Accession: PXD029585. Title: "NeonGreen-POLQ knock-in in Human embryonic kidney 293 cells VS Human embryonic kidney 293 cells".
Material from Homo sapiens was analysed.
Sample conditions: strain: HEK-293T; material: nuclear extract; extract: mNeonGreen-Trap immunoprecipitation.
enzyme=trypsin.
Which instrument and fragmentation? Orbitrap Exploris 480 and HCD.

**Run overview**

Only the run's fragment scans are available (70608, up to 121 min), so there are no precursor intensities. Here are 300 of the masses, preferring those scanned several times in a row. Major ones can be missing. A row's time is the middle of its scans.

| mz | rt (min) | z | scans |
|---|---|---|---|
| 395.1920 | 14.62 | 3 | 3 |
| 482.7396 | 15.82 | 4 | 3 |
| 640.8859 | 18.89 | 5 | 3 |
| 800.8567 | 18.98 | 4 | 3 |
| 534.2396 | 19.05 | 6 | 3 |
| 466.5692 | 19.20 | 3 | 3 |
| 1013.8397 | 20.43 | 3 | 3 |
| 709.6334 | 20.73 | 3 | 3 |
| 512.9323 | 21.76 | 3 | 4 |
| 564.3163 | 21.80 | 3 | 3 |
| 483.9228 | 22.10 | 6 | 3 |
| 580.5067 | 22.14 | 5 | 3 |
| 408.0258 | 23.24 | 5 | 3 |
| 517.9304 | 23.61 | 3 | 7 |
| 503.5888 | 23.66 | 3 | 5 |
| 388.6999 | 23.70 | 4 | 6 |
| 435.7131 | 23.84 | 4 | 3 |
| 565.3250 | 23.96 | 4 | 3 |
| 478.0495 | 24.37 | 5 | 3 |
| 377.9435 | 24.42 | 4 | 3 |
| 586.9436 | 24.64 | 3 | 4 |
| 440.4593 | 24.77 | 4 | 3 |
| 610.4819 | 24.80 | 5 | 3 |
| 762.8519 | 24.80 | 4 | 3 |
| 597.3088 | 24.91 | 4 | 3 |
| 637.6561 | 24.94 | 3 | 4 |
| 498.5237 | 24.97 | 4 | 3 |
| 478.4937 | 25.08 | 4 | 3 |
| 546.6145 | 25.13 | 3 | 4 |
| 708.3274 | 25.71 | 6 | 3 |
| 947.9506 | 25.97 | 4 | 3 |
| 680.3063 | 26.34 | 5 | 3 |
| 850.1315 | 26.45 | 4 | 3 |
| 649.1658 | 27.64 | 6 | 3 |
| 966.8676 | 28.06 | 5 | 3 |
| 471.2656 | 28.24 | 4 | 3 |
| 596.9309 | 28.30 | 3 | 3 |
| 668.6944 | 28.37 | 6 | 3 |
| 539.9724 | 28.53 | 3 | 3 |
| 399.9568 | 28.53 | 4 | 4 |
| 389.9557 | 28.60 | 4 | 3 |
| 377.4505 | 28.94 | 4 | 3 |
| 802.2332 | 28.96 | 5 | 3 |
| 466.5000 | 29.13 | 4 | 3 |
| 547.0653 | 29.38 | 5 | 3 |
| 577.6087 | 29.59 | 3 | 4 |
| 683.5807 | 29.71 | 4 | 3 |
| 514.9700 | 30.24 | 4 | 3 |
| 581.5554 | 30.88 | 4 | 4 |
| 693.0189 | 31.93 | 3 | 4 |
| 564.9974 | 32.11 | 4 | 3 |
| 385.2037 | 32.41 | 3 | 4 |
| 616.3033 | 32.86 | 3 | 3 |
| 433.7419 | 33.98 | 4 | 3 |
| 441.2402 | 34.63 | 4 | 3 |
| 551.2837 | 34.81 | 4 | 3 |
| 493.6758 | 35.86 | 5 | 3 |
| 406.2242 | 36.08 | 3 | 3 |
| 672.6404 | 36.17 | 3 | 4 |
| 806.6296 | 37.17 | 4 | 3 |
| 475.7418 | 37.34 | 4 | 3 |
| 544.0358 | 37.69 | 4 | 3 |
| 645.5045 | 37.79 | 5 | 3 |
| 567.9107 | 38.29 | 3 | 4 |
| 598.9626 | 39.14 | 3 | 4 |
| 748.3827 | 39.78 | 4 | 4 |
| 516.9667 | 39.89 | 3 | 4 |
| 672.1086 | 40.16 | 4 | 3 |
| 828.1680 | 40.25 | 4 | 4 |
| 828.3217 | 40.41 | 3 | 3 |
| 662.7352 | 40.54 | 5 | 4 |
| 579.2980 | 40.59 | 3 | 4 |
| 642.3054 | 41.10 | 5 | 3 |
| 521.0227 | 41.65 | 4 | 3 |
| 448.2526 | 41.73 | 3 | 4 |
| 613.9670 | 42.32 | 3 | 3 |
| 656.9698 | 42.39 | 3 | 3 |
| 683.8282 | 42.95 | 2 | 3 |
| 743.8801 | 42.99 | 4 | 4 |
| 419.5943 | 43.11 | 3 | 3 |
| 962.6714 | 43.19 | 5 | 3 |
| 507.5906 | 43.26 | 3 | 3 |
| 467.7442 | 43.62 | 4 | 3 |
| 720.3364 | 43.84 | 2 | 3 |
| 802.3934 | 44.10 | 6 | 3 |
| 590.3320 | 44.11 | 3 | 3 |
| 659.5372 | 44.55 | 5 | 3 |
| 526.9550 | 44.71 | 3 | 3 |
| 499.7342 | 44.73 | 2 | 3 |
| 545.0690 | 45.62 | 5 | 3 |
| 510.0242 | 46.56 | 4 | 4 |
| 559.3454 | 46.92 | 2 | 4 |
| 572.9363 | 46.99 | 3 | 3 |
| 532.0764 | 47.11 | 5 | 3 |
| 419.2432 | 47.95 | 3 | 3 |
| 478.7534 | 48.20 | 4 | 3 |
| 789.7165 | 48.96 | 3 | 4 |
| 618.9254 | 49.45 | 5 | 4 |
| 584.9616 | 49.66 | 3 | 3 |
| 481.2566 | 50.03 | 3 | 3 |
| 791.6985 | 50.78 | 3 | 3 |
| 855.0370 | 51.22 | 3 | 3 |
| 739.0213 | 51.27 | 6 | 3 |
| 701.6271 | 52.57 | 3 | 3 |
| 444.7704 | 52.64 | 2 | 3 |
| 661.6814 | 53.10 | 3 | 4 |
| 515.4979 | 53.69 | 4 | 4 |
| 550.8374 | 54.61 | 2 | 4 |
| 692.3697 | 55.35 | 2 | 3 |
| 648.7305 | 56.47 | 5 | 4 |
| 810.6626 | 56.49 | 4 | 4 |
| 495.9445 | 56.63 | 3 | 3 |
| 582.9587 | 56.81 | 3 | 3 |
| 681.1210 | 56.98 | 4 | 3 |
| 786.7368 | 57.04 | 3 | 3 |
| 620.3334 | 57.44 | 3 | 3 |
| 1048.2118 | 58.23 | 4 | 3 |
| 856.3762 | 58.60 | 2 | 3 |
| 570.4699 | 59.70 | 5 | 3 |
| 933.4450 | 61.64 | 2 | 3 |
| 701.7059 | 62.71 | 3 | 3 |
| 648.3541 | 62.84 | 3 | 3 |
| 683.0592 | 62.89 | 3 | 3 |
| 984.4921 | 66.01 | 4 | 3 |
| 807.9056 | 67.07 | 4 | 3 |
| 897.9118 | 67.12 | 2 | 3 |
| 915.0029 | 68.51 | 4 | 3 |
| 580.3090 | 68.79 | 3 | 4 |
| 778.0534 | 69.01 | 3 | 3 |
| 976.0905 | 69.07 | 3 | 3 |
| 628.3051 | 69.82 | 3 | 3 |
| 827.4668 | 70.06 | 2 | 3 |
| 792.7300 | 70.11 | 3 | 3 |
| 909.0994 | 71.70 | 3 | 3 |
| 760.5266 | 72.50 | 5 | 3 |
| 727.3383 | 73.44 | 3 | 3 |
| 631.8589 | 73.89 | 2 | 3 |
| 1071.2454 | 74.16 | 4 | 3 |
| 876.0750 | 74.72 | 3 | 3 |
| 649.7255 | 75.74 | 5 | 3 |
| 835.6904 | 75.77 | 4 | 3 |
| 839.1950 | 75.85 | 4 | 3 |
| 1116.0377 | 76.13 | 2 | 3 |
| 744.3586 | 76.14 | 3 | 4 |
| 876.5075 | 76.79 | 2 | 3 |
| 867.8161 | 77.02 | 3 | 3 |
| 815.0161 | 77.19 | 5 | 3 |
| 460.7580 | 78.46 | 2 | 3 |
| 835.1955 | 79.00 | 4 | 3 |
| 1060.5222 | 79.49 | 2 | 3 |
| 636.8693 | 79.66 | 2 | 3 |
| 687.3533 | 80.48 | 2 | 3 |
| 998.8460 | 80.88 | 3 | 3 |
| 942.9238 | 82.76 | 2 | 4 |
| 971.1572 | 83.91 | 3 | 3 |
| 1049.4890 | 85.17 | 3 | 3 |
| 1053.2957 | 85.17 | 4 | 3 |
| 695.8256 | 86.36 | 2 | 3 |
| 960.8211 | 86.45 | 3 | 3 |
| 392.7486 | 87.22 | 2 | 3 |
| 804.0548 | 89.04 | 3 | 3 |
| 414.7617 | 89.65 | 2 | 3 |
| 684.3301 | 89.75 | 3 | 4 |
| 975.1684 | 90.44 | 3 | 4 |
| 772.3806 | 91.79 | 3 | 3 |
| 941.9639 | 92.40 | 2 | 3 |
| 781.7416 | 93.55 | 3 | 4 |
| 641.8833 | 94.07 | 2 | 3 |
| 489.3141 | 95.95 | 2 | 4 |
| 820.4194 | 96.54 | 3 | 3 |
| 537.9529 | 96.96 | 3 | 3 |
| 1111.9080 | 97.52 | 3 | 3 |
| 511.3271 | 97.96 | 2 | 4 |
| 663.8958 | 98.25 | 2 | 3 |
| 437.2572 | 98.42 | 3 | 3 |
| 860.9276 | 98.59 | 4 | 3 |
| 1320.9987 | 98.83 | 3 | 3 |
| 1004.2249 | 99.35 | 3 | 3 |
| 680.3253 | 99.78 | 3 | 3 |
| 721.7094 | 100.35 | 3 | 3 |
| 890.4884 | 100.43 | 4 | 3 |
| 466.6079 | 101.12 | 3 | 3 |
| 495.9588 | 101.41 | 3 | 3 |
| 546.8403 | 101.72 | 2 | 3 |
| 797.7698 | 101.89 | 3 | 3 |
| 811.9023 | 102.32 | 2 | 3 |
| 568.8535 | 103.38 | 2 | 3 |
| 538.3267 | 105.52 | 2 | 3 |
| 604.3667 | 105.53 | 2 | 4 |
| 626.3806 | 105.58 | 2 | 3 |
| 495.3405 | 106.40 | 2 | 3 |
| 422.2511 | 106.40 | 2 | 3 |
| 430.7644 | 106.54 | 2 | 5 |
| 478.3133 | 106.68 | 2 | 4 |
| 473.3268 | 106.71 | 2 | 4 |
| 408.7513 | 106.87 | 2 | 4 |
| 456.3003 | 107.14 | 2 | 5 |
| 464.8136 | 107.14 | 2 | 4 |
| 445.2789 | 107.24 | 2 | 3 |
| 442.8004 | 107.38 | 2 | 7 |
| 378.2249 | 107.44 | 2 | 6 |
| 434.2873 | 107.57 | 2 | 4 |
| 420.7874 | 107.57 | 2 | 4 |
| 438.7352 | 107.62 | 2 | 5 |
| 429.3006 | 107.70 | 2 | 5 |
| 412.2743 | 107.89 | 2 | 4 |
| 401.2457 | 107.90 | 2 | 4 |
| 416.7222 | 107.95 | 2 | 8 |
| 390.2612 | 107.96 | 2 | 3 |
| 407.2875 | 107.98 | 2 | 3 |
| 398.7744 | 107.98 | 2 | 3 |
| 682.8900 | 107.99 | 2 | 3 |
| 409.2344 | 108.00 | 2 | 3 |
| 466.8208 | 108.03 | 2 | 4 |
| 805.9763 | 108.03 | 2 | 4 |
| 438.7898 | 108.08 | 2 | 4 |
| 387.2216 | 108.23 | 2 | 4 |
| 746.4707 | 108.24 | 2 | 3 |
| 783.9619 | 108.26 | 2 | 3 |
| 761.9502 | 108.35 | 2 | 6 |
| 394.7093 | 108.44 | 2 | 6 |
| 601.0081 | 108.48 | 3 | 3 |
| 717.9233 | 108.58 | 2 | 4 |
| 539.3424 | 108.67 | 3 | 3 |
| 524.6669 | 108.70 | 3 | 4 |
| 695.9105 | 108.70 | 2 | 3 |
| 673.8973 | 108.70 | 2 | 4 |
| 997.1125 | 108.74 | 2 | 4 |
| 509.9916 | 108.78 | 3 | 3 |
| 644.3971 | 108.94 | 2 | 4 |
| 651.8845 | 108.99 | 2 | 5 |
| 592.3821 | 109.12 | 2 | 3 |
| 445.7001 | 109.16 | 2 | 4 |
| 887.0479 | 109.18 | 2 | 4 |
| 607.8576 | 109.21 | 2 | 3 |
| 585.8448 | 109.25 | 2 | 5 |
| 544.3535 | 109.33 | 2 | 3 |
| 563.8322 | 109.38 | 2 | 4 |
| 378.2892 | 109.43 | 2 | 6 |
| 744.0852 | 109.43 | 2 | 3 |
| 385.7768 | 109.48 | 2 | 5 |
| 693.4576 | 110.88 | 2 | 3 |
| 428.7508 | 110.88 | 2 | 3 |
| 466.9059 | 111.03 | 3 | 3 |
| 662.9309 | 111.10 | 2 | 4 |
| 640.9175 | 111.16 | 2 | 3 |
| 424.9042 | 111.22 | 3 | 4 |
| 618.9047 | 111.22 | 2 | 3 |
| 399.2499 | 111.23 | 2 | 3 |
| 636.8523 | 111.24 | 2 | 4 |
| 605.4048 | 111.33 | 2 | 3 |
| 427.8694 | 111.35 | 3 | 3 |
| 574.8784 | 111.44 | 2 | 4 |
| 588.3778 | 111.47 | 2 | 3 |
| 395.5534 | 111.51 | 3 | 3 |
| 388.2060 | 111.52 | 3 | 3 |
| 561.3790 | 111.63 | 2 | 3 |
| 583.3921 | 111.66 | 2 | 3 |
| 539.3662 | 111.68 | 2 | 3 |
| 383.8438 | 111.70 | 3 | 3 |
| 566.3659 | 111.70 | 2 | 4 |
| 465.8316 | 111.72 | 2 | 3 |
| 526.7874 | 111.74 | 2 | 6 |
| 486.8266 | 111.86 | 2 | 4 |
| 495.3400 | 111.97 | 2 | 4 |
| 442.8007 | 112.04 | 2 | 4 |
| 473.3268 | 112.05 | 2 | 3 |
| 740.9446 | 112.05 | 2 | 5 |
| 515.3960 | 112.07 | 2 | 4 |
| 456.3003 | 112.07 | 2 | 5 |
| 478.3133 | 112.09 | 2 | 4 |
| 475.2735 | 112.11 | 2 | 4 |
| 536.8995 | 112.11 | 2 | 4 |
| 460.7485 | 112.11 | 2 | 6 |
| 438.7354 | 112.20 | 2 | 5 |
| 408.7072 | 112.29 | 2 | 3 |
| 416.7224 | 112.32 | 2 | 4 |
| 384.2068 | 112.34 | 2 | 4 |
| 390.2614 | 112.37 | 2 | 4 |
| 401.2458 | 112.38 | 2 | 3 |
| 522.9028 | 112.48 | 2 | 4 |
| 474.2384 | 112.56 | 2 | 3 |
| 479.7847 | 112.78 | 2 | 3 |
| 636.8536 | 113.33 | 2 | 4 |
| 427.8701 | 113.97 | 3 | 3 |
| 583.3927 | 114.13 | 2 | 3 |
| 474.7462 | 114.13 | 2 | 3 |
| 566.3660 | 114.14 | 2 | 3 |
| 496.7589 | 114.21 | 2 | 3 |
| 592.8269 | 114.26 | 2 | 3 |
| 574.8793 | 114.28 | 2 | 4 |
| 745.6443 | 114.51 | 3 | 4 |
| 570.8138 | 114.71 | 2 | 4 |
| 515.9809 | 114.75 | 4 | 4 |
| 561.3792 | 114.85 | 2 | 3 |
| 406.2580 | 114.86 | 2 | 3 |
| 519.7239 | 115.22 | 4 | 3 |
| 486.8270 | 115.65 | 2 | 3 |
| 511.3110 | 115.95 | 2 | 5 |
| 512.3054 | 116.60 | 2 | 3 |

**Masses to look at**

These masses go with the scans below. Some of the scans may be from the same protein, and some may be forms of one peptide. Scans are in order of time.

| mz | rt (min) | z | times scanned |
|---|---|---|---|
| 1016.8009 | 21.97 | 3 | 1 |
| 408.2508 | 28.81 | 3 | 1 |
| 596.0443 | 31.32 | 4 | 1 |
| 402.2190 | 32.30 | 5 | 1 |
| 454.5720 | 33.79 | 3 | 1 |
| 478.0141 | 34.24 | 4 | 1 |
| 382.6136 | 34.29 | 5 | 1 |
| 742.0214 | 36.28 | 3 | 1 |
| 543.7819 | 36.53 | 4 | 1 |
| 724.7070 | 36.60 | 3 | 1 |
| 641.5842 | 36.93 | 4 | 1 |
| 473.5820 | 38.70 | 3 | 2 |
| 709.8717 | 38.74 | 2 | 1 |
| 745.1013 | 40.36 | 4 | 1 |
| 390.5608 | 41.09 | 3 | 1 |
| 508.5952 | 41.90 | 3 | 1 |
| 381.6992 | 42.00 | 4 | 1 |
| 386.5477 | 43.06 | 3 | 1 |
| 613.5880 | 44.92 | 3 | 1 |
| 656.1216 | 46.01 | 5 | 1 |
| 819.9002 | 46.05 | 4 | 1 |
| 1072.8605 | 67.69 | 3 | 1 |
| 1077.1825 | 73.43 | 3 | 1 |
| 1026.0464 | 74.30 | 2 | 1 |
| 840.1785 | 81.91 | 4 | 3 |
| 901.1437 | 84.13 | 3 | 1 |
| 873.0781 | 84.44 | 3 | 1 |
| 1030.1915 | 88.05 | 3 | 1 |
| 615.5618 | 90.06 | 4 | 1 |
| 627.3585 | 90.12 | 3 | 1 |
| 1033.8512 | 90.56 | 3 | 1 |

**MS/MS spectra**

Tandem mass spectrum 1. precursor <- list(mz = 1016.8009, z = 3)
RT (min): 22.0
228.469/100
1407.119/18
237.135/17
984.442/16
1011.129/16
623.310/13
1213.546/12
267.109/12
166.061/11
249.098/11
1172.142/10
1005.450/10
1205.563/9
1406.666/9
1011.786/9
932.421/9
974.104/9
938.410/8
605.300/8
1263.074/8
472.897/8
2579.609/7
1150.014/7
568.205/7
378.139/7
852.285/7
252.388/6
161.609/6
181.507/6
What each peak is: nothing assigned
Proposed peptides: no reliable match

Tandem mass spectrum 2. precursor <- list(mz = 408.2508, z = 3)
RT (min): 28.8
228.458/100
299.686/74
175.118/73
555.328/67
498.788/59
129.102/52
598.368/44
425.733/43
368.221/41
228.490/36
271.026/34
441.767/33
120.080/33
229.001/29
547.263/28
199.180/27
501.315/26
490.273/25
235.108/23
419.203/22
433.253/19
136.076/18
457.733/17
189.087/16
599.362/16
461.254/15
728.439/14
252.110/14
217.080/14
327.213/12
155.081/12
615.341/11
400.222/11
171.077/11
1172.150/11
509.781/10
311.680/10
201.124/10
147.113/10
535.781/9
What each peak is:
| m/z | ion |
|---|---|
| 175.118 | y1 |
| 441.767 | y7++ |
| 498.788 | y8++ |
| 555.328 | y9++ |
| 728.439 | y6-NH3 |
| 433.253 | y7-NH3++ |
| 490.273 | y8-NH3++ |
| 461.254 | b4-NH3 |
| 199.180 | a2 |
Proposed peptides:
* ILNHLSTLRR (fairly confident)

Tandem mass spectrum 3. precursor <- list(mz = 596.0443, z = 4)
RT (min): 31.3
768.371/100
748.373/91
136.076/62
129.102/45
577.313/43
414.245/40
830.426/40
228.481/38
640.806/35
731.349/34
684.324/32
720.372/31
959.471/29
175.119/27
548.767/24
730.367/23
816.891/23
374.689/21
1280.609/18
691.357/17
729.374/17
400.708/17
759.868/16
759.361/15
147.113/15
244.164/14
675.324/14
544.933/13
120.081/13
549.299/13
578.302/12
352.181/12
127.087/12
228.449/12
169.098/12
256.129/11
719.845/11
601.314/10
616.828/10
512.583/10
What each peak is:
| m/z | ion |
|---|---|
| 175.119 | y1 |
| 601.314 | y5 |
| 729.374 | y7 |
| 830.426 | y8 |
| 959.471 | y9 |
| 548.767 | y10++ |
| 1280.609 | y12 |
| 640.806 | y12++ |
| 684.324 | y13++ |
| 719.845 | y14++ |
| 768.371 | y15++ |
| 512.583 | y15+++ |
| 816.891 | y16++ |
| 544.933 | y16+++ |
| 414.245 | b4 |
| 577.313 | b5 |
| 691.357 | b6 |
| 748.373 | b7 |
| 374.689 | b7++ |
| 675.324 | y13-H2O++ |
| 759.361 | y15-H2O++ |
| 730.367 | b7-H2O |
| 731.349 | b7-NH3 |
| 169.098 | PA internal |
| 256.129 | PAS internal |
| 120.081 | imm. F |
| 136.076 | imm. Y |
| 759.868 | y15-H2O++ M+1 |
Proposed peptides:
* RSVAYNGPPASPSHETGAFAHAR selected as M+1 (confident)

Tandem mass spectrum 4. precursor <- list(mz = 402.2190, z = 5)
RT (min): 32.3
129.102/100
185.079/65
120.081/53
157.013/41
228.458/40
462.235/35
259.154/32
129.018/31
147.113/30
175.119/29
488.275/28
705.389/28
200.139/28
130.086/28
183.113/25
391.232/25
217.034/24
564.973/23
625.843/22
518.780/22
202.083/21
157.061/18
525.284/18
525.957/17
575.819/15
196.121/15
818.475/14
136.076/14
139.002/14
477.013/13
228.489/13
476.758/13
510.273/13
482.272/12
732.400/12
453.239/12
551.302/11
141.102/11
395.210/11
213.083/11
What each peak is:
| m/z | ion |
|---|---|
| 147.113 | y1 |
| 391.232 | y3 |
| 196.121 | y3++ |
| 705.389 | y6 |
| 818.475 | y7 |
| 488.275 | y12+++ |
| 564.973 | y14+++ |
| 202.083 | b2 |
| 129.102 | y1-H2O |
| 130.086 | y1-NH3 |
| 120.081 | imm. F |
Proposed peptides:
* SNLTEHEKIHIGEKPFK (fairly confident)

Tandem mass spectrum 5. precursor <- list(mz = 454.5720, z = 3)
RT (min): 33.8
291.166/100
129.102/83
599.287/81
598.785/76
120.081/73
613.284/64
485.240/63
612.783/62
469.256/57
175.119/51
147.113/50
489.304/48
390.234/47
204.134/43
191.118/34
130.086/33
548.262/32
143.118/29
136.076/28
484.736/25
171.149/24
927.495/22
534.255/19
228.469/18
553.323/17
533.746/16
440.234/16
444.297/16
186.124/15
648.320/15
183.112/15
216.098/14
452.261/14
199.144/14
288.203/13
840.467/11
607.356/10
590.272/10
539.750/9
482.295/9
What each peak is:
| m/z | ion |
|---|---|
| 175.119 | y1 |
| 440.234 | y3 |
| 553.323 | y4 |
| 840.467 | y7 |
| 927.495 | y8 |
| 191.118 | a2 |
| 120.081 | imm. F |
Proposed peptides:
* AFSQSSSLIQHR selected as M+1 (leaning)

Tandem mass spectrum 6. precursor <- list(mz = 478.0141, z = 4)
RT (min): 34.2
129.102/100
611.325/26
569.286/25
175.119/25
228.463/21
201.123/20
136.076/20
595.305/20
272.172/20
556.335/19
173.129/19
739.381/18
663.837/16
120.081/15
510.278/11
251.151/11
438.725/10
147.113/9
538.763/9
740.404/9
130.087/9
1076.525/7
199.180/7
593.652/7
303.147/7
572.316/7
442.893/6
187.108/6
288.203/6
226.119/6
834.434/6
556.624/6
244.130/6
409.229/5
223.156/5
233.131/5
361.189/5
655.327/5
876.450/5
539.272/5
What each peak is:
| m/z | ion |
|---|---|
| 175.119 | y1 |
| 272.172 | y2 |
| 409.229 | y3 |
| 510.278 | y4 |
| 611.325 | y5 |
| 739.381 | y6 |
| 876.450 | y7 |
| 438.725 | y7++ |
| 1076.525 | y9 |
| 538.763 | y9++ |
| 595.305 | y10++ |
| 663.837 | y11++ |
| 442.893 | y11+++ |
| 834.434 | y14++ |
| 556.624 | y14+++ |
| 361.189 | y6-H2O++ |
| 655.327 | y11-NH3++ |
Proposed peptides:
* LKDILHLAEHQTTHPR (confident)

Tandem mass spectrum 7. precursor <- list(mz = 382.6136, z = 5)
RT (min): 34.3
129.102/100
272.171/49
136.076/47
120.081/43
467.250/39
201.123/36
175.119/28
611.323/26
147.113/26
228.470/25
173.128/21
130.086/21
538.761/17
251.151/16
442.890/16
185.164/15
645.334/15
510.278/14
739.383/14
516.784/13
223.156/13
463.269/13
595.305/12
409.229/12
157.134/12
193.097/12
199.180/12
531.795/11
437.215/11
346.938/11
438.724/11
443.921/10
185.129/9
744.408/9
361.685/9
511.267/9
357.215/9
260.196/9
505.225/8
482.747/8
The same neutral mass as scan 6, in a different charge state and at about the same time. Shared peaks include scan 6's y3, y4, y5, y6, y7++, y9++, y10++ and y11+++.
What each peak is:
| m/z | ion |
|---|---|
| 175.119 | y1 |
| 272.171 | y2 |
| 409.229 | y3 |
| 510.278 | y4 |
| 611.323 | y5 |
| 739.383 | y6 |
| 438.724 | y7++ |
| 538.761 | y9++ |
| 595.305 | y10++ |
| 442.890 | y11+++ |
| 357.215 | b3 |
| 361.685 | y6-NH3++ |
| 437.215 | TTHP internal |
Proposed peptides:
* LKDILHLAEHQTTHPR (confident)

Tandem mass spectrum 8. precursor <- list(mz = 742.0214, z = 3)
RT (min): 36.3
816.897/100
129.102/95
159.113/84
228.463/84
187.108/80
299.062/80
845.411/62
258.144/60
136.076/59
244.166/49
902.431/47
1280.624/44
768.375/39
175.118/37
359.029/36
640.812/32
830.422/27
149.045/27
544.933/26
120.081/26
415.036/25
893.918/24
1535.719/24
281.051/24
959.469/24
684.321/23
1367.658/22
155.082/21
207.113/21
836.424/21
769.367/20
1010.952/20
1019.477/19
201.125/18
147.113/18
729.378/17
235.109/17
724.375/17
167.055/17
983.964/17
What each peak is:
| m/z | ion |
|---|---|
| 175.118 | y1 |
| 729.378 | y7 |
| 830.422 | y8 |
| 959.469 | y9 |
| 1280.624 | y12 |
| 640.812 | y12++ |
| 1367.658 | y13 |
| 684.321 | y13++ |
| 1535.719 | y15 |
| 768.375 | y15++ |
| 816.897 | y16++ |
| 845.411 | y17++ |
| 902.431 | y18++ |
| 983.964 | y19++ |
| 1019.477 | y20++ |
| 187.108 | b2 |
| 258.144 | b3 |
| 893.918 | y18-NH3++ |
| 1010.952 | y20-NH3++ |
| 159.113 | a2 |
| 155.082 | GP internal |
| 207.113 | AY-CO internal |
| 235.109 | AY internal |
| 120.081 | imm. F |
| 136.076 | imm. Y |
Proposed peptides:
* SVAYNGPPASPSHETGAFAHAR (confident)

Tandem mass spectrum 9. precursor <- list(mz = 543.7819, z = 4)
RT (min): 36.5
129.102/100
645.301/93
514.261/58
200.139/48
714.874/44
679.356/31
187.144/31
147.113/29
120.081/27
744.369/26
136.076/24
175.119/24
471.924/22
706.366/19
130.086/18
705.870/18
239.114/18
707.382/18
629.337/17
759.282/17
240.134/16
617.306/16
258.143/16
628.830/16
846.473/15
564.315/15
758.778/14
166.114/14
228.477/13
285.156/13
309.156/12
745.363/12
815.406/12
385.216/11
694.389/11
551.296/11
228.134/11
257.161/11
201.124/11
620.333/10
What each peak is:
| m/z | ion |
|---|---|
| 147.113 | y1 |
| 564.315 | y9++ |
| 628.830 | y10++ |
| 679.356 | y11++ |
| 714.874 | y12++ |
| 385.216 | b3 |
| 514.261 | b4 |
| 645.301 | b5 |
| 744.369 | b6 |
| 815.406 | b7 |
| 129.102 | y1-H2O |
| 130.086 | y1-NH3 |
| 257.161 | y2-H2O |
| 258.143 | y2-NH3 |
| 705.870 | y12-H2O++ |
| 706.366 | y12-NH3++ |
| 617.306 | a5 |
| 629.337 | y10++ M+1 |
Proposed peptides:
* IRDEMVATEQERTPLQQK (fairly confident)

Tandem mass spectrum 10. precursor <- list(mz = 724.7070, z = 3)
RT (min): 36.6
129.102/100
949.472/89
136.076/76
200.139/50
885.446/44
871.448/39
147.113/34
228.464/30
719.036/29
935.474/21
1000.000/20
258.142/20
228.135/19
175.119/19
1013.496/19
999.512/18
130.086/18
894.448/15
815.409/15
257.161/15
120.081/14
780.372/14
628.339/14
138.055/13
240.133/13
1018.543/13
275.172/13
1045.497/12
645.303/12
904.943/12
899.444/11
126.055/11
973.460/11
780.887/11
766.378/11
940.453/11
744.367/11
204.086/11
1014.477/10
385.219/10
The same neutral mass as scan 9, in a different charge state and at about the same time. The peaks in common include scan 9's b3, b5, b6, b7 and y1.
What each peak is:
| m/z | ion |
|---|---|
| 147.113 | y1 |
| 275.172 | y2 |
| 894.448 | y15++ |
| 385.219 | b3 |
| 645.303 | b5 |
| 744.367 | b6 |
| 815.409 | b7 |
| 1045.497 | b9 |
| 780.372 | b13++ |
| 885.446 | b15++ |
| 949.472 | b16++ |
| 1013.496 | b17++ |
| 129.102 | y1-H2O |
| 130.086 | y1-NH3 |
| 257.161 | y2-H2O |
| 258.142 | y2-NH3 |
| 719.036 | precursor-NH3+++ |
Proposed peptides:
* IRDEMVATEQERTPLQQK (confident)

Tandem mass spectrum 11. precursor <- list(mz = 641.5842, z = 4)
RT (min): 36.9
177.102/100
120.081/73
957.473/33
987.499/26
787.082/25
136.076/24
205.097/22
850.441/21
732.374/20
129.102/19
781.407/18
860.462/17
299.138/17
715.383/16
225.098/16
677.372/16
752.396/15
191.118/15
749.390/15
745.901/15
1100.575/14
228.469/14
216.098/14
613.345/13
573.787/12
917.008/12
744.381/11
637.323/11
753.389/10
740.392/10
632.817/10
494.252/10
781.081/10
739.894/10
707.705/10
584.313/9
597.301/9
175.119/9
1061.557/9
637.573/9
What each peak is:
| m/z | ion |
|---|---|
| 749.390 | y6 |
| 850.441 | y7 |
| 987.499 | y8 |
| 494.252 | y8++ |
| 1100.575 | y9 |
| 739.894 | y12++ |
| 860.462 | y14++ |
| 917.008 | y15++ |
| 715.383 | y18+++ |
| 787.082 | y20+++ |
| 205.097 | b2 |
| 957.473 | b9 |
| 732.374 | b13++ |
| 129.102 | y1-H2O |
| 177.102 | a2 |
| 637.323 | precursor-NH3++++ |
| 216.098 | SQ internal |
| 225.098 | SH internal |
| 120.081 | imm. F |
| 136.076 | imm. Y |
| 637.573 | precursor-NH3++++ M+1 |
| 740.392 | y12++ M+1 |
Proposed peptides:
* GFSQSSHLIQHQIIHTGERPYK (fairly confident)

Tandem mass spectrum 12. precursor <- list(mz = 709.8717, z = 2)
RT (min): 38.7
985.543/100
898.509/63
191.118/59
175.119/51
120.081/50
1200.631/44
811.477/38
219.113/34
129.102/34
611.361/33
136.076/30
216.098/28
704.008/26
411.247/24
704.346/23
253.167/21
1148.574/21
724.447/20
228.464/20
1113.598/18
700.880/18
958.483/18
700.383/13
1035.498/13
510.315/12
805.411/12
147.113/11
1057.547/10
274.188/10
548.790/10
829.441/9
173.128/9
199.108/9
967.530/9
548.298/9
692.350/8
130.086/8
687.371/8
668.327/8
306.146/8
What each peak is:
| m/z | ion |
|---|---|
| 175.119 | y1 |
| 274.188 | y2 |
| 411.247 | y3 |
| 510.315 | y4 |
| 611.361 | y5 |
| 724.447 | y6 |
| 811.477 | y7 |
| 898.509 | y8 |
| 985.543 | y9 |
| 1113.598 | y10 |
| 1200.631 | y11 |
| 219.113 | b2 |
| 306.146 | b3 |
| 967.530 | y9-H2O |
| 548.298 | y10-H2O++ |
| 548.790 | y10-NH3++ |
| 191.118 | a2 |
| 216.098 | SQ internal |
| 120.081 | imm. F |
Proposed peptides:
* AFSQSSSLTVHVR (confident)
Another precursor seems to contribute: LRITESEEVVSR [z=2] - y7 805.411, b7 829.441, b8 958.483, y9 1035.498, b9 1057.547, y10 1148.574

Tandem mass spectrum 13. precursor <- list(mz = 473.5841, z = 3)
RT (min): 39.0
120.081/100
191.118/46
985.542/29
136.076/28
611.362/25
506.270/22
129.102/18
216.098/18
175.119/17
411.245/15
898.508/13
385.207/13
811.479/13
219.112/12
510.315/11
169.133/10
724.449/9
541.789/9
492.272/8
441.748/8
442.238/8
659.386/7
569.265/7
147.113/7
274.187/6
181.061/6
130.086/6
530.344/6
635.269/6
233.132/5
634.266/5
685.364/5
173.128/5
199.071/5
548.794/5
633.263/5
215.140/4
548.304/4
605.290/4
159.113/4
The same neutral mass as scan 12, in a different charge state and at about the same time. Shared peaks include that scan's y2, y3, y4, y5, y6, y7, y8 and y9.
What each peak is:
| m/z | ion |
|---|---|
| 175.119 | y1 |
| 274.187 | y2 |
| 411.245 | y3 |
| 510.315 | y4 |
| 611.362 | y5 |
| 724.449 | y6 |
| 811.479 | y7 |
| 898.508 | y8 |
| 985.542 | y9 |
| 219.112 | b2 |
| 548.304 | y10-H2O++ |
| 548.794 | y10-NH3++ |
| 191.118 | a2 |
| 215.140 | LT internal |
| 216.098 | SQ internal |
| 120.081 | imm. F |
Proposed peptides:
* AFSQSSSLTVHVR (confident)

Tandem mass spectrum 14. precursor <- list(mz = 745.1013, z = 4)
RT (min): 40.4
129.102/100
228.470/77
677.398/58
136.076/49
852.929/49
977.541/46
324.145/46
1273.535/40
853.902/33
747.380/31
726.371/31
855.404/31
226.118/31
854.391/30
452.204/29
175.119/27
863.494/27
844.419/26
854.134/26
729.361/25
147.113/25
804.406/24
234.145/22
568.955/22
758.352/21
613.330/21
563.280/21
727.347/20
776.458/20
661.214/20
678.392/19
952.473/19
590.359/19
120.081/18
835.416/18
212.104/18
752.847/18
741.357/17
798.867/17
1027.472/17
What each peak is:
| m/z | ion |
|---|---|
| 175.119 | y1 |
| 590.359 | y5 |
| 677.398 | y6 |
| 776.458 | y7 |
| 863.494 | y8 |
| 977.541 | y9 |
| 747.380 | y15++ |
| 804.406 | y16++ |
| 852.929 | y17++ |
| 568.955 | y17+++ |
| 613.330 | b5 |
| 1027.472 | b9 |
| 1273.535 | b11 |
| 844.419 | y17-NH3++ |
| 661.214 | PDSDMD internal |
Proposed peptides:
* IKDQQPDSDMDPNSSGEGVNSVSSSIKR (fairly confident)

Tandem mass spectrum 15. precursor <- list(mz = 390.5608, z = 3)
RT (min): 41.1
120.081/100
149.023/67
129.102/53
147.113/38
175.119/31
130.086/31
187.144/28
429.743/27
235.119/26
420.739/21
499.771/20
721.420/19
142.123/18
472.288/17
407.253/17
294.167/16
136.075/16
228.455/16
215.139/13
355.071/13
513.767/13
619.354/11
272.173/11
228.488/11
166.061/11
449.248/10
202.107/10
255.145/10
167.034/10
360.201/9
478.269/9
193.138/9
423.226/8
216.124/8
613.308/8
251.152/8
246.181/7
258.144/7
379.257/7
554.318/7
What each peak is:
| m/z | ion |
|---|---|
| 147.113 | y1 |
| 246.181 | y2 |
| 721.420 | y6 |
| 429.743 | y7++ |
| 478.269 | y8++ |
| 215.139 | b2 |
| 449.248 | b4 |
| 129.102 | y1-H2O |
| 130.086 | y1-NH3 |
| 420.739 | y7-H2O++ |
| 216.124 | b4-H2O++ |
| 187.144 | a2 |
| 235.119 | PH internal |
| 120.081 | imm. F |
Proposed peptides:
* ITPHTLNFVK (confident)

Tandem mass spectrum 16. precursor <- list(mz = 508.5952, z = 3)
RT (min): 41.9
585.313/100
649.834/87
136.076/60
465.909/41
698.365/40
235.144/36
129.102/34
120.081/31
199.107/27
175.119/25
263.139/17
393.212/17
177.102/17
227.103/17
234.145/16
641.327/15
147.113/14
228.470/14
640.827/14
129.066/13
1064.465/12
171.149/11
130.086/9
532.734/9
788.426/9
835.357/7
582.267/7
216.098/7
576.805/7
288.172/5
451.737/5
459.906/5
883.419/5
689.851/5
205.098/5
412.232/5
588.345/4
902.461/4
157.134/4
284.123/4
What each peak is:
| m/z | ion |
|---|---|
| 175.119 | y1 |
| 393.212 | y6++ |
| 585.313 | y10++ |
| 649.834 | y11++ |
| 698.365 | y12++ |
| 465.909 | y12+++ |
| 129.066 | b2 |
| 883.419 | y7-NH3 |
| 576.805 | y10-NH3++ |
| 640.827 | y11-H2O++ |
| 641.327 | y11-NH3++ |
| 689.851 | y12-NH3++ |
| 199.107 | PE-CO internal |
| 227.103 | PE internal |
| 284.123 | PEG internal |
Proposed peptides:
* GAPEGVIDRCTHIR (fairly confident)

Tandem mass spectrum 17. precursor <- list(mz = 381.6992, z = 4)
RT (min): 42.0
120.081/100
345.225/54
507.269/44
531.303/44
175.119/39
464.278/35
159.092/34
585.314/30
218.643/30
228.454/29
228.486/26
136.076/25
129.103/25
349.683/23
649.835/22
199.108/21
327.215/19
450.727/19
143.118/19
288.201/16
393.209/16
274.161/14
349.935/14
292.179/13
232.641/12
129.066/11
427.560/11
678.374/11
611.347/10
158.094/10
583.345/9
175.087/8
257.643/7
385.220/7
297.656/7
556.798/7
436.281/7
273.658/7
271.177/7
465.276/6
Same neutral mass as scan 16, at another charge and at about the same time. Recurring here: that scan's b2, y1, y10++ and y11++.
What each peak is:
| m/z | ion |
|---|---|
| 175.119 | y1 |
| 288.201 | y2 |
| 450.727 | y7++ |
| 507.269 | y8++ |
| 556.798 | y9++ |
| 585.314 | y10++ |
| 649.835 | y11++ |
| 349.683 | y12++++ |
| 129.066 | b2 |
| 158.094 | y1-NH3 |
| 271.177 | y2-NH3 |
| 385.220 | IDR internal |
| 349.935 | y12++++ M+1 |
Proposed peptides:
* GAPEGVIDRCTHIR (confident)
Another precursor seems to contribute: GLRHFWGLR [z=3] - b3 327.215, y3 345.225, y4 531.303, y5 678.374

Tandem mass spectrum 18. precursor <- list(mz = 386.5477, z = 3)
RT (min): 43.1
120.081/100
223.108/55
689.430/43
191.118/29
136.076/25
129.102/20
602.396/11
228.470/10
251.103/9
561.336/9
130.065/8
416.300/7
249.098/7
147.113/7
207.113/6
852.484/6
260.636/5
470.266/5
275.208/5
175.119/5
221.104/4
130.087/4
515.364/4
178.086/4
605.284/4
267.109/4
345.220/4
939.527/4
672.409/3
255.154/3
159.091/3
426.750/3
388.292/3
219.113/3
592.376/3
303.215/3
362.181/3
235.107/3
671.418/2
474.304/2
What each peak is:
| m/z | ion |
|---|---|
| 147.113 | y1 |
| 303.215 | y2 |
| 416.300 | y3 |
| 515.364 | y4 |
| 602.396 | y5 |
| 689.430 | y6 |
| 345.220 | y6++ |
| 852.484 | y7 |
| 426.750 | y7++ |
| 939.527 | y8 |
| 470.266 | y8++ |
| 219.113 | b2 |
| 129.102 | y1-H2O |
| 130.087 | y1-NH3 |
| 671.418 | y6-H2O |
| 672.409 | y6-NH3 |
| 191.118 | a2 |
| 207.113 | FS-CO internal |
| 223.108 | SY-CO internal |
| 235.107 | FS internal |
| 251.103 | SY internal |
| 120.081 | imm. F |
| 136.076 | imm. Y |
Proposed peptides:
* AFSYSSVLRK (confident)

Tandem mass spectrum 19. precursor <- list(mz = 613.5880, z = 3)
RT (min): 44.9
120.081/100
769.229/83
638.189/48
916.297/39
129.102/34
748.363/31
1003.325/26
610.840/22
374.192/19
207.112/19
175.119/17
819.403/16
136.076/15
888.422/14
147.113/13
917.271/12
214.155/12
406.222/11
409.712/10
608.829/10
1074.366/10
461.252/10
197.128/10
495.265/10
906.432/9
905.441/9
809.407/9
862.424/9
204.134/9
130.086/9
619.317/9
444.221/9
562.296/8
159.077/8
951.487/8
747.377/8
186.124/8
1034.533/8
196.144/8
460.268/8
What each peak is:
| m/z | ion |
|---|---|
| 147.113 | y1 |
| 204.134 | y2 |
| 769.229 | y7 |
| 916.297 | y8 |
| 1003.325 | y9 |
| 1074.366 | y10 |
| 129.102 | y1-H2O |
| 130.086 | y1-NH3 |
| 186.124 | y2-H2O |
| 460.268 | b4-H2O |
| 461.252 | b4-NH3 |
| 562.296 | b5-NH3 |
| 619.317 | b6-NH3 |
| 747.377 | b7-H2O |
| 748.363 | b7-NH3 |
| 374.192 | b7-H2O++ |
| 819.403 | b8-NH3 |
| 409.712 | b8-H2O++ |
| 905.441 | b9-H2O |
| 906.432 | b9-NH3 |
| 214.155 | a2 |
| 159.077 | TG internal |
| 120.081 | imm. F |
Proposed peptides:
* QIVHTGEASFM(ox)CD(-h2o)DCGK (doubtful)
* QIVHTGEASFM(ox)CDD(-h2o)CGK (doubtful)
The fragments leave the site open.

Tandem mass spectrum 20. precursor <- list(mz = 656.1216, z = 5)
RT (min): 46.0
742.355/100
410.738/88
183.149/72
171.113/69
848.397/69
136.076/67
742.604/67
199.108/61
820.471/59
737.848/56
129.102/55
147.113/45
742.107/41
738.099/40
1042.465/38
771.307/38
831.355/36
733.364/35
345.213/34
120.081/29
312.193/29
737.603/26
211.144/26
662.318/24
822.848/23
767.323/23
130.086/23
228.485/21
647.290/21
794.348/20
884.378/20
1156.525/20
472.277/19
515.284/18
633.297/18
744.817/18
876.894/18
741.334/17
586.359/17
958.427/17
What each peak is:
| m/z | ion |
|---|---|
| 147.113 | y1 |
| 345.213 | y3 |
| 586.359 | y5 |
| 820.471 | y7 |
| 410.738 | y7++ |
| 199.108 | b2 |
| 312.193 | b3 |
| 129.102 | y1-H2O |
| 130.086 | y1-NH3 |
| 171.113 | a2 |
| 136.076 | imm. Y |
Proposed peptides:
* TPLPTVNERDTENHTSVDGYTEPHIQPTK (tentative)

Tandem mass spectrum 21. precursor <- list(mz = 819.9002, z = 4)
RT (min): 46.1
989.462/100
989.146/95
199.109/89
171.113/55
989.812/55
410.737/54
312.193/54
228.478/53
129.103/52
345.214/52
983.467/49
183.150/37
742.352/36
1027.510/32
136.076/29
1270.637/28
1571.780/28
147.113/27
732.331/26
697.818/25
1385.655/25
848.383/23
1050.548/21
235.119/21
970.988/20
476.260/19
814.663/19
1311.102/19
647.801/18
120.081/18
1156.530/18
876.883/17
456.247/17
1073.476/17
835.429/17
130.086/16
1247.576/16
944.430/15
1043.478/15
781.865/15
What each peak is:
| m/z | ion |
|---|---|
| 147.113 | y1 |
| 345.214 | y3 |
| 410.737 | y7++ |
| 1050.548 | y9 |
| 1270.637 | y11 |
| 1385.655 | y12 |
| 1571.780 | y14 |
| 989.146 | y26+++ |
| 199.109 | b2 |
| 312.193 | b3 |
| 129.103 | y1-H2O |
| 130.086 | y1-NH3 |
| 456.247 | y4-NH3 |
| 835.429 | b8-NH3 |
| 171.113 | a2 |
| 235.119 | PH internal |
| 476.260 | PHIQ internal |
| 136.076 | imm. Y |
Proposed peptides:
* TPLPTVNERDTENHTSVDGYTEPHIQPTK (fairly confident)

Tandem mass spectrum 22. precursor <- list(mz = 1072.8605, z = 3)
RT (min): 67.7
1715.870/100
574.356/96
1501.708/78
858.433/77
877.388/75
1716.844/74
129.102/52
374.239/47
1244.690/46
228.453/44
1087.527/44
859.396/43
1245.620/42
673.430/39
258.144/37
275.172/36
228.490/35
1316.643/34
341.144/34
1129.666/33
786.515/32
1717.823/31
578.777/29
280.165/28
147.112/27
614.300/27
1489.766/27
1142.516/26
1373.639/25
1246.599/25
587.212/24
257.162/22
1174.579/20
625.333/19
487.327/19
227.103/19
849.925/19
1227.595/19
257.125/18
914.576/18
What each peak is:
| m/z | ion |
|---|---|
| 147.112 | y1 |
| 275.172 | y2 |
| 374.239 | y3 |
| 487.327 | y4 |
| 574.356 | y5 |
| 673.430 | y6 |
| 786.515 | y7 |
| 914.576 | y8 |
| 1129.666 | y10 |
| 1244.690 | y11 |
| 1489.766 | y13 |
| 1715.870 | y15 |
| 858.433 | y15++ |
| 877.388 | b8 |
| 1087.527 | b10 |
| 1174.579 | b11 |
| 1245.620 | b12 |
| 1316.643 | b13 |
| 1373.639 | b14 |
| 1501.708 | b15 |
| 129.102 | y1-H2O |
| 257.162 | y2-H2O |
| 258.144 | y2-NH3 |
| 849.925 | y15-NH3++ |
| 859.396 | b8-H2O |
| 578.777 | b11-H2O++ |
| 1227.595 | b12-H2O |
| 614.300 | b12-H2O++ |
| 227.103 | PE internal |
| 257.125 | QQ internal |
| 341.144 | PEN internal |
| 587.212 | PENMD internal |
Proposed peptides:
* KTQEDTSSPLSAAGQPENMDSQQLVSLVQK (confident)

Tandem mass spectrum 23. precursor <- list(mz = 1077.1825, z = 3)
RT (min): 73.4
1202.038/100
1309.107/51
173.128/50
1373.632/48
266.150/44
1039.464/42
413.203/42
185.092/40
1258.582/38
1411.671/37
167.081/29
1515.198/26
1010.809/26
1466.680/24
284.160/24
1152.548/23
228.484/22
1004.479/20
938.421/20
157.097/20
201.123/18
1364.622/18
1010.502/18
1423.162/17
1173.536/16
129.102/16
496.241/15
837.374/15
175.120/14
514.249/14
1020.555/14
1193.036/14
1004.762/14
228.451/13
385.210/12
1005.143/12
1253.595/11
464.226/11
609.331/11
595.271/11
What each peak is: nothing assigned
Proposed peptides: no reliable match

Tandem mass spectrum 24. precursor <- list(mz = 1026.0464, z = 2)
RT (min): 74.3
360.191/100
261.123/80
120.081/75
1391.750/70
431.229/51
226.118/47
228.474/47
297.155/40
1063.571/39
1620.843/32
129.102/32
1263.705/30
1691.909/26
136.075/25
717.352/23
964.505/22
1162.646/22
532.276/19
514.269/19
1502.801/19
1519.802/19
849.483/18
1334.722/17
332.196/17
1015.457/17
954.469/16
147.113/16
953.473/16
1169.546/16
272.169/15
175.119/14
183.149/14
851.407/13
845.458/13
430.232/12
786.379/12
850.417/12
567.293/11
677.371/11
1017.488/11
What each peak is:
| m/z | ion |
|---|---|
| 147.113 | y1 |
| 849.483 | y7 |
| 964.505 | y8 |
| 1063.571 | y9 |
| 1162.646 | y10 |
| 1263.705 | y11 |
| 1334.722 | y12 |
| 1391.750 | y13 |
| 1519.802 | y14 |
| 1620.843 | y15 |
| 1691.909 | y16 |
| 261.123 | b2 |
| 360.191 | b3 |
| 431.229 | b4 |
| 532.276 | b5 |
| 717.352 | b7 |
| 129.102 | y1-H2O |
| 1502.801 | y14-NH3 |
| 514.269 | b5-H2O |
| 332.196 | a3 |
| 120.081 | imm. F |
Proposed peptides:
* (ac)-AFVATQGATVVDQTTLMKK (confident)

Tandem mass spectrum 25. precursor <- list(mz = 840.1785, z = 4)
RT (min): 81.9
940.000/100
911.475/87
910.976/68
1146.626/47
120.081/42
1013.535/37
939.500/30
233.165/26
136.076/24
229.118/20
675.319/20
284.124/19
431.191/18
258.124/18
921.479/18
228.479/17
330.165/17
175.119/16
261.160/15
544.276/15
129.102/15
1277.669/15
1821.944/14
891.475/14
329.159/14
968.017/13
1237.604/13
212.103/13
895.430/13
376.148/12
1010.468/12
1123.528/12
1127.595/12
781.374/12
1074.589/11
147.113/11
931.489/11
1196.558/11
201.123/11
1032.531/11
What each peak is:
| m/z | ion |
|---|---|
| 147.113 | y1 |
| 921.479 | y7 |
| 1146.626 | y9 |
| 1277.669 | y10 |
| 910.976 | y15++ |
| 261.160 | b2 |
| 895.430 | b8 |
| 1196.558 | b11 |
| 129.102 | y1-H2O |
| 233.165 | a2 |
| 284.124 | PGE internal |
| 431.191 | PGEF internal |
| 544.276 | PGEFL internal |
| 675.319 | PGEFLM internal |
| 120.081 | imm. F |
| 136.076 | imm. Y |
| 911.475 | y15++ M+1 |
Proposed peptides:
* FLSNFSAQTAEVEIPGEFLMPKPTHYYIK (fairly confident)

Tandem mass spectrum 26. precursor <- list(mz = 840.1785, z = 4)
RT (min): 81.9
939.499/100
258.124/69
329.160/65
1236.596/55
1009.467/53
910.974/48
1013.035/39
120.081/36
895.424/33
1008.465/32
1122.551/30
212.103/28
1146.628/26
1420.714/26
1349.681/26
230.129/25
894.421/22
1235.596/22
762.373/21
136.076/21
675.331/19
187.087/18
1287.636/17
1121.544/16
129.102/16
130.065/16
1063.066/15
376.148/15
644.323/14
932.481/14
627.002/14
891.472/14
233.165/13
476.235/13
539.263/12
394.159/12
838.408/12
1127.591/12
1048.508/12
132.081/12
The same precursor as scan 25 and at about the same time. Recurring here: scan 25's b8, y9 and y15++.
What each peak is:
| m/z | ion |
|---|---|
| 1146.628 | y9 |
| 910.974 | y15++ |
| 895.424 | b8 |
| 129.102 | y1-H2O |
| 1287.636 | y22-NH3++ |
| 233.165 | a2 |
| 120.081 | imm. F |
| 136.076 | imm. Y |
Proposed peptides:
* FLSNFSAQTAEVEIPGEFLMPKPTHYYIK (tentative)
Another precursor seems to contribute: AWALNLNGFDVEEAK [z=2] - b2 258.124, b3 329.160, y4 476.235, y8 894.421, y9 1008.465, y10 1121.544, y11 1235.596

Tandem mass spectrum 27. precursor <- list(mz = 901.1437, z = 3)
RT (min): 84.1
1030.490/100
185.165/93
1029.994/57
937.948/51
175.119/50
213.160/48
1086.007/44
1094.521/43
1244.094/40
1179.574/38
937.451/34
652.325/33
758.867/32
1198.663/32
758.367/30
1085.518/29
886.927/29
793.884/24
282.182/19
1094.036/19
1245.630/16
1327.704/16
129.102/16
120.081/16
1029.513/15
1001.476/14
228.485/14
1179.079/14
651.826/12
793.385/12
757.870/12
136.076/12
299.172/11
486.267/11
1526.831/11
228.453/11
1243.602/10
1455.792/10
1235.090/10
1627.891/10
What each peak is:
| m/z | ion |
|---|---|
| 175.119 | y1 |
| 1198.663 | y9 |
| 1327.704 | y10 |
| 1455.792 | y11 |
| 1526.831 | y12 |
| 1627.891 | y13 |
| 213.160 | b2 |
| 1245.630 | b12 |
| 1094.036 | b19++ |
| 1179.079 | y20-NH3++ |
| 1085.518 | b19-NH3++ |
| 185.165 | a2 |
| 120.081 | imm. F |
| 136.076 | imm. Y |
| 1179.574 | y20-NH3++ M+1 |
Proposed peptides:
* IVNSSMELAQTAKEPYNYFLLLR selected as M+1 (fairly confident)

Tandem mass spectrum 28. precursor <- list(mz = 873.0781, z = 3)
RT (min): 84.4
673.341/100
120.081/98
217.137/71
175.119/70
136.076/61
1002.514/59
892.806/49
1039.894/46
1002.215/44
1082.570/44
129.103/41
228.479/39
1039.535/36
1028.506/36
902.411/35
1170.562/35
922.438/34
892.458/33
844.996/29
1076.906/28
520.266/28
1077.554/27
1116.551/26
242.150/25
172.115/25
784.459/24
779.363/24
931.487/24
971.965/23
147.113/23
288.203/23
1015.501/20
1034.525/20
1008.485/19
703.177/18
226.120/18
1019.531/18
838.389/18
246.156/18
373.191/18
What each peak is:
| m/z | ion |
|---|---|
| 175.119 | y1 |
| 673.341 | y5 |
| 902.411 | y7 |
| 1015.501 | y8 |
| 1116.551 | y9 |
| 779.363 | b7 |
| 892.458 | b8 |
| 1039.535 | b9 |
| 520.266 | b9++ |
| 1170.562 | b10 |
| 120.081 | imm. F |
Proposed peptides:
* HPSQTVELFMMEATLNDPQWSR (fairly confident)

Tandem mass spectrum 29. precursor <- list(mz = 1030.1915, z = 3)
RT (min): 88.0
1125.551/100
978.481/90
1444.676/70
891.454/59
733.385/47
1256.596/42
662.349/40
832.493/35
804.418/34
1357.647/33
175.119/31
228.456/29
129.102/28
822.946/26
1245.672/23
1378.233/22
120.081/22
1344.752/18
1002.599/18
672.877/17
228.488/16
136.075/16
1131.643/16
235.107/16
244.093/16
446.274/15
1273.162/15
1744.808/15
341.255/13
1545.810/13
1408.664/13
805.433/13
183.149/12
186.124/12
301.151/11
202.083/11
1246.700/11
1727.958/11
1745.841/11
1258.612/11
What each peak is:
| m/z | ion |
|---|---|
| 175.119 | y1 |
| 446.274 | y4 |
| 662.349 | y6 |
| 733.385 | y7 |
| 804.418 | y8 |
| 891.454 | y9 |
| 978.481 | y10 |
| 1125.551 | y11 |
| 1256.596 | y12 |
| 1357.647 | y13 |
| 1444.676 | y14 |
| 1744.808 | y17 |
| 341.255 | b3 |
| 832.493 | b8 |
| 1002.599 | b10 |
| 1131.643 | b11 |
| 1245.672 | b12 |
| 1344.752 | b13 |
| 672.877 | b13++ |
| 1545.810 | b15 |
| 822.946 | b16++ |
| 202.083 | SN internal |
| 235.107 | FS internal |
| 244.093 | EN internal |
| 301.151 | NVS internal |
| 120.081 | imm. F |
Proposed peptides:
* KLVSTFGVGLENVSNVSTMFSSAASESLAR (confident)

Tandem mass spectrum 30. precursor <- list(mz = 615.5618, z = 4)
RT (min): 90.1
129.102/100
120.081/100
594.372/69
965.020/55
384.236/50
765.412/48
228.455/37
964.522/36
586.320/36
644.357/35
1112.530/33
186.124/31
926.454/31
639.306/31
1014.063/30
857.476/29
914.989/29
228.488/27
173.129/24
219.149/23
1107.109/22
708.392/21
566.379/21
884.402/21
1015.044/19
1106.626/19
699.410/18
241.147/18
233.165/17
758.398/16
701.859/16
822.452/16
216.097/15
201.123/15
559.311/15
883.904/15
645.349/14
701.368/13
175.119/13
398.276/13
What each peak is:
| m/z | ion |
|---|---|
| 175.119 | y1 |
| 639.306 | y4 |
| 926.454 | y7 |
| 1112.530 | y8 |
| 883.904 | y14++ |
| 384.236 | b3 |
| 241.147 | b4++ |
| 594.372 | b5 |
| 566.379 | a5 |
| 120.081 | imm. F |
| 884.402 | y14++ M+1 |
Proposed peptides:
* NRLPIVSDDLSHWSSIFMWR (fairly confident)

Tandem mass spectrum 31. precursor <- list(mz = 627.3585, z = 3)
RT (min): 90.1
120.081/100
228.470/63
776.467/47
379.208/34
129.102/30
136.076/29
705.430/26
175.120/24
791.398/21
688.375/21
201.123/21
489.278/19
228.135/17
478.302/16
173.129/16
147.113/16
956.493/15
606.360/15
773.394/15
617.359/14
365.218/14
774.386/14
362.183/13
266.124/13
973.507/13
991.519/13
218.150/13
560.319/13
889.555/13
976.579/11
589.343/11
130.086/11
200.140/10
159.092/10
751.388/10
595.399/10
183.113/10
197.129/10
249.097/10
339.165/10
What each peak is:
| m/z | ion |
|---|---|
| 147.113 | y1 |
| 218.150 | y2 |
| 365.218 | y3 |
| 183.113 | y3++ |
| 478.302 | y4 |
| 606.360 | y5 |
| 705.430 | y6 |
| 776.467 | y7 |
| 889.555 | y8 |
| 976.579 | y9 |
| 266.124 | b2 |
| 379.208 | b3 |
| 589.343 | b5 |
| 791.398 | b7 |
| 991.519 | b9 |
| 129.102 | y1-H2O |
| 130.086 | y1-NH3 |
| 200.140 | y2-H2O |
| 201.123 | y2-NH3 |
| 249.097 | b2-NH3 |
| 362.183 | b3-NH3 |
| 773.394 | b7-H2O |
| 973.507 | b9-H2O |
| 228.135 | VQ internal |
| 120.081 | imm. F |
Proposed peptides:
* QHLPLSDLSLAVQLFAK (confident)

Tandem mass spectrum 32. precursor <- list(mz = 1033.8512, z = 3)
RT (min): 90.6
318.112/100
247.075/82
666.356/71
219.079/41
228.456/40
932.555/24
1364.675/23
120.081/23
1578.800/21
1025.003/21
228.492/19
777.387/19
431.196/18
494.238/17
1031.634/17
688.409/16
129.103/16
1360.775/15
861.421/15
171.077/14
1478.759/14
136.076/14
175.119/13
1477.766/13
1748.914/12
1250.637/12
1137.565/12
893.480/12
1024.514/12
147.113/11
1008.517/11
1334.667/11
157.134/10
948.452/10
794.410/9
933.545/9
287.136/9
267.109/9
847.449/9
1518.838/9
What each peak is:
| m/z | ion |
|---|---|
| 147.113 | y1 |
| 932.555 | y8 |
| 1360.775 | y12 |
| 1518.838 | y14 |
| 267.109 | b2 |
| 494.238 | b4 |
| 861.421 | b8 |
| 948.452 | b9 |
| 129.103 | y1-H2O |
Proposed peptides:
* EHLNPQAASGSTEATSGTSELVMLSLELVK (fairly confident)

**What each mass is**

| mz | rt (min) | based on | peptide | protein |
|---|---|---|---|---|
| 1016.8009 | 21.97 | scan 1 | unlabelled | - |
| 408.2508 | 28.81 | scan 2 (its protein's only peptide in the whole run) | ILNHLSTLRR | TRIM26 (rests on one peptide) |
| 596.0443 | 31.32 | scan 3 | RSVAYNGPPASPSHETGAFAHAR selected as M+1 | MARK1 |
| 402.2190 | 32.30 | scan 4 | SNLTEHEKIHIGEKPFK | ZNF146 |
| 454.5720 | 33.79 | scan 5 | AFSQSSSLIQHR selected as M+1 (uncertain) | ZNF16, if the peptide is right |
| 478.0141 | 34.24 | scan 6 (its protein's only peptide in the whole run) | LKDILHLAEHQTTHPR | ZNF792 (rests on one peptide) |
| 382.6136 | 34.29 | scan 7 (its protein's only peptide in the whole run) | LKDILHLAEHQTTHPR | ZNF792 (rests on one peptide) |
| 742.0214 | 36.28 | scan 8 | SVAYNGPPASPSHETGAFAHAR | MARK1 |
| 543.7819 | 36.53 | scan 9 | IRDEMVATEQERTPLQQK | ATP2A2 |
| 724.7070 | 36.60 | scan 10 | IRDEMVATEQERTPLQQK | ATP2A2 |
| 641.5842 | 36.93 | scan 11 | GFSQSSHLIQHQIIHTGERPYK | ZNF16 |
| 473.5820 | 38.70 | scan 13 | AFSQSSSLTVHVR | ZNF146 |
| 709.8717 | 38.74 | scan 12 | AFSQSSSLTVHVR | ZNF146 |
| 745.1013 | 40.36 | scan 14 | IKDQQPDSDMDPNSSGEGVNSVSSSIKR | TRRAP |
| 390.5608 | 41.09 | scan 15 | ITPHTLNFVK | TRRAP |
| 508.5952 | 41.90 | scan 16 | GAPEGVIDRCTHIR | ATP2A2 |
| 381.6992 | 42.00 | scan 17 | GAPEGVIDRCTHIR | ATP2A2 |
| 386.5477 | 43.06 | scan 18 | AFSYSSVLRK | ZNF16 |
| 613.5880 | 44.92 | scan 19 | QIVHTGEASFM(ox)CD(-h2o)DCGK (only a guess) | ZNF16, if the peptide is right |
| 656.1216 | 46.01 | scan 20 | TPLPTVNERDTENHTSVDGYTEPHIQPTK (uncertain) | MARK1, if the peptide is right |
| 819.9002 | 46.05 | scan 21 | TPLPTVNERDTENHTSVDGYTEPHIQPTK | MARK1 |
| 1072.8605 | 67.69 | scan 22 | KTQEDTSSPLSAAGQPENMDSQQLVSLVQK | TRRAP |
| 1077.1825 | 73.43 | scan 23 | unlabelled | - |
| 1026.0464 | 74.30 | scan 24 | (ac)-AFVATQGATVVDQTTLMKK | TRRAP |
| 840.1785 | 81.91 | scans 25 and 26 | FLSNFSAQTAEVEIPGEFLMPKPTHYYIK | TRRAP |
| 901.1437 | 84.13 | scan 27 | IVNSSMELAQTAKEPYNYFLLLR selected as M+1 | TRRAP |
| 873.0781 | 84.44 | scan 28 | HPSQTVELFMMEATLNDPQWSR | TRRAP |
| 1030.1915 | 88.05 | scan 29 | KLVSTFGVGLENVSNVSTMFSSAASESLAR | TRRAP |
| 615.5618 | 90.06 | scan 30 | NRLPIVSDDLSHWSSIFMWR | TRRAP |
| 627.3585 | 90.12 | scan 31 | QHLPLSDLSLAVQLFAK | TRRAP |
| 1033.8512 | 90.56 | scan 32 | EHLNPQAASGSTEATSGTSELVMLSLELVK | TRRAP |

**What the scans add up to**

- Scans 3, 8 and 21: 3 peptides of Serine/threonine-protein kinase MARK1 (MARK1, Q9P0L2). These scans cover residues 5-33 and 623-645 of its 795 residues. Scan 20 may belong here too.
- Scans 4, 12 and 13: 2 peptides of Zinc finger protein OZF (ZNF146, Q15072). These scans cover residues 141-157 and 220-232 of its 292 residues.
- Scans 9, 10, 16 and 17: 2 peptides of Sarcoplasmic/endoplasmic reticulum calcium ATPase 2 (ATP2A2, P16615). These scans cover residues 235-252 and 515-528 of its 1042 residues.
- Scans 11 and 18: 2 peptides of Zinc finger protein 16 (ZNF16, P17020). These scans cover residues 469-478 and 609-630 of its 682 residues. Scans 5 and 19 may belong here too.
- Scans 14, 15, 22, 24, 25, 27, 28, 29, 30, 31 and 32: 11 peptides of Transformation/transcription domain-associated protein (TRRAP, Q9Y4A5). These scans cover residues 2-20, 388-404, 739-761, 1565-1586, 2021-2048, 2303-2332, 2976-2995, 3363-3402, 3467-3495 and 3784-3813 of its 3859 residues. Scan 26 may belong here too.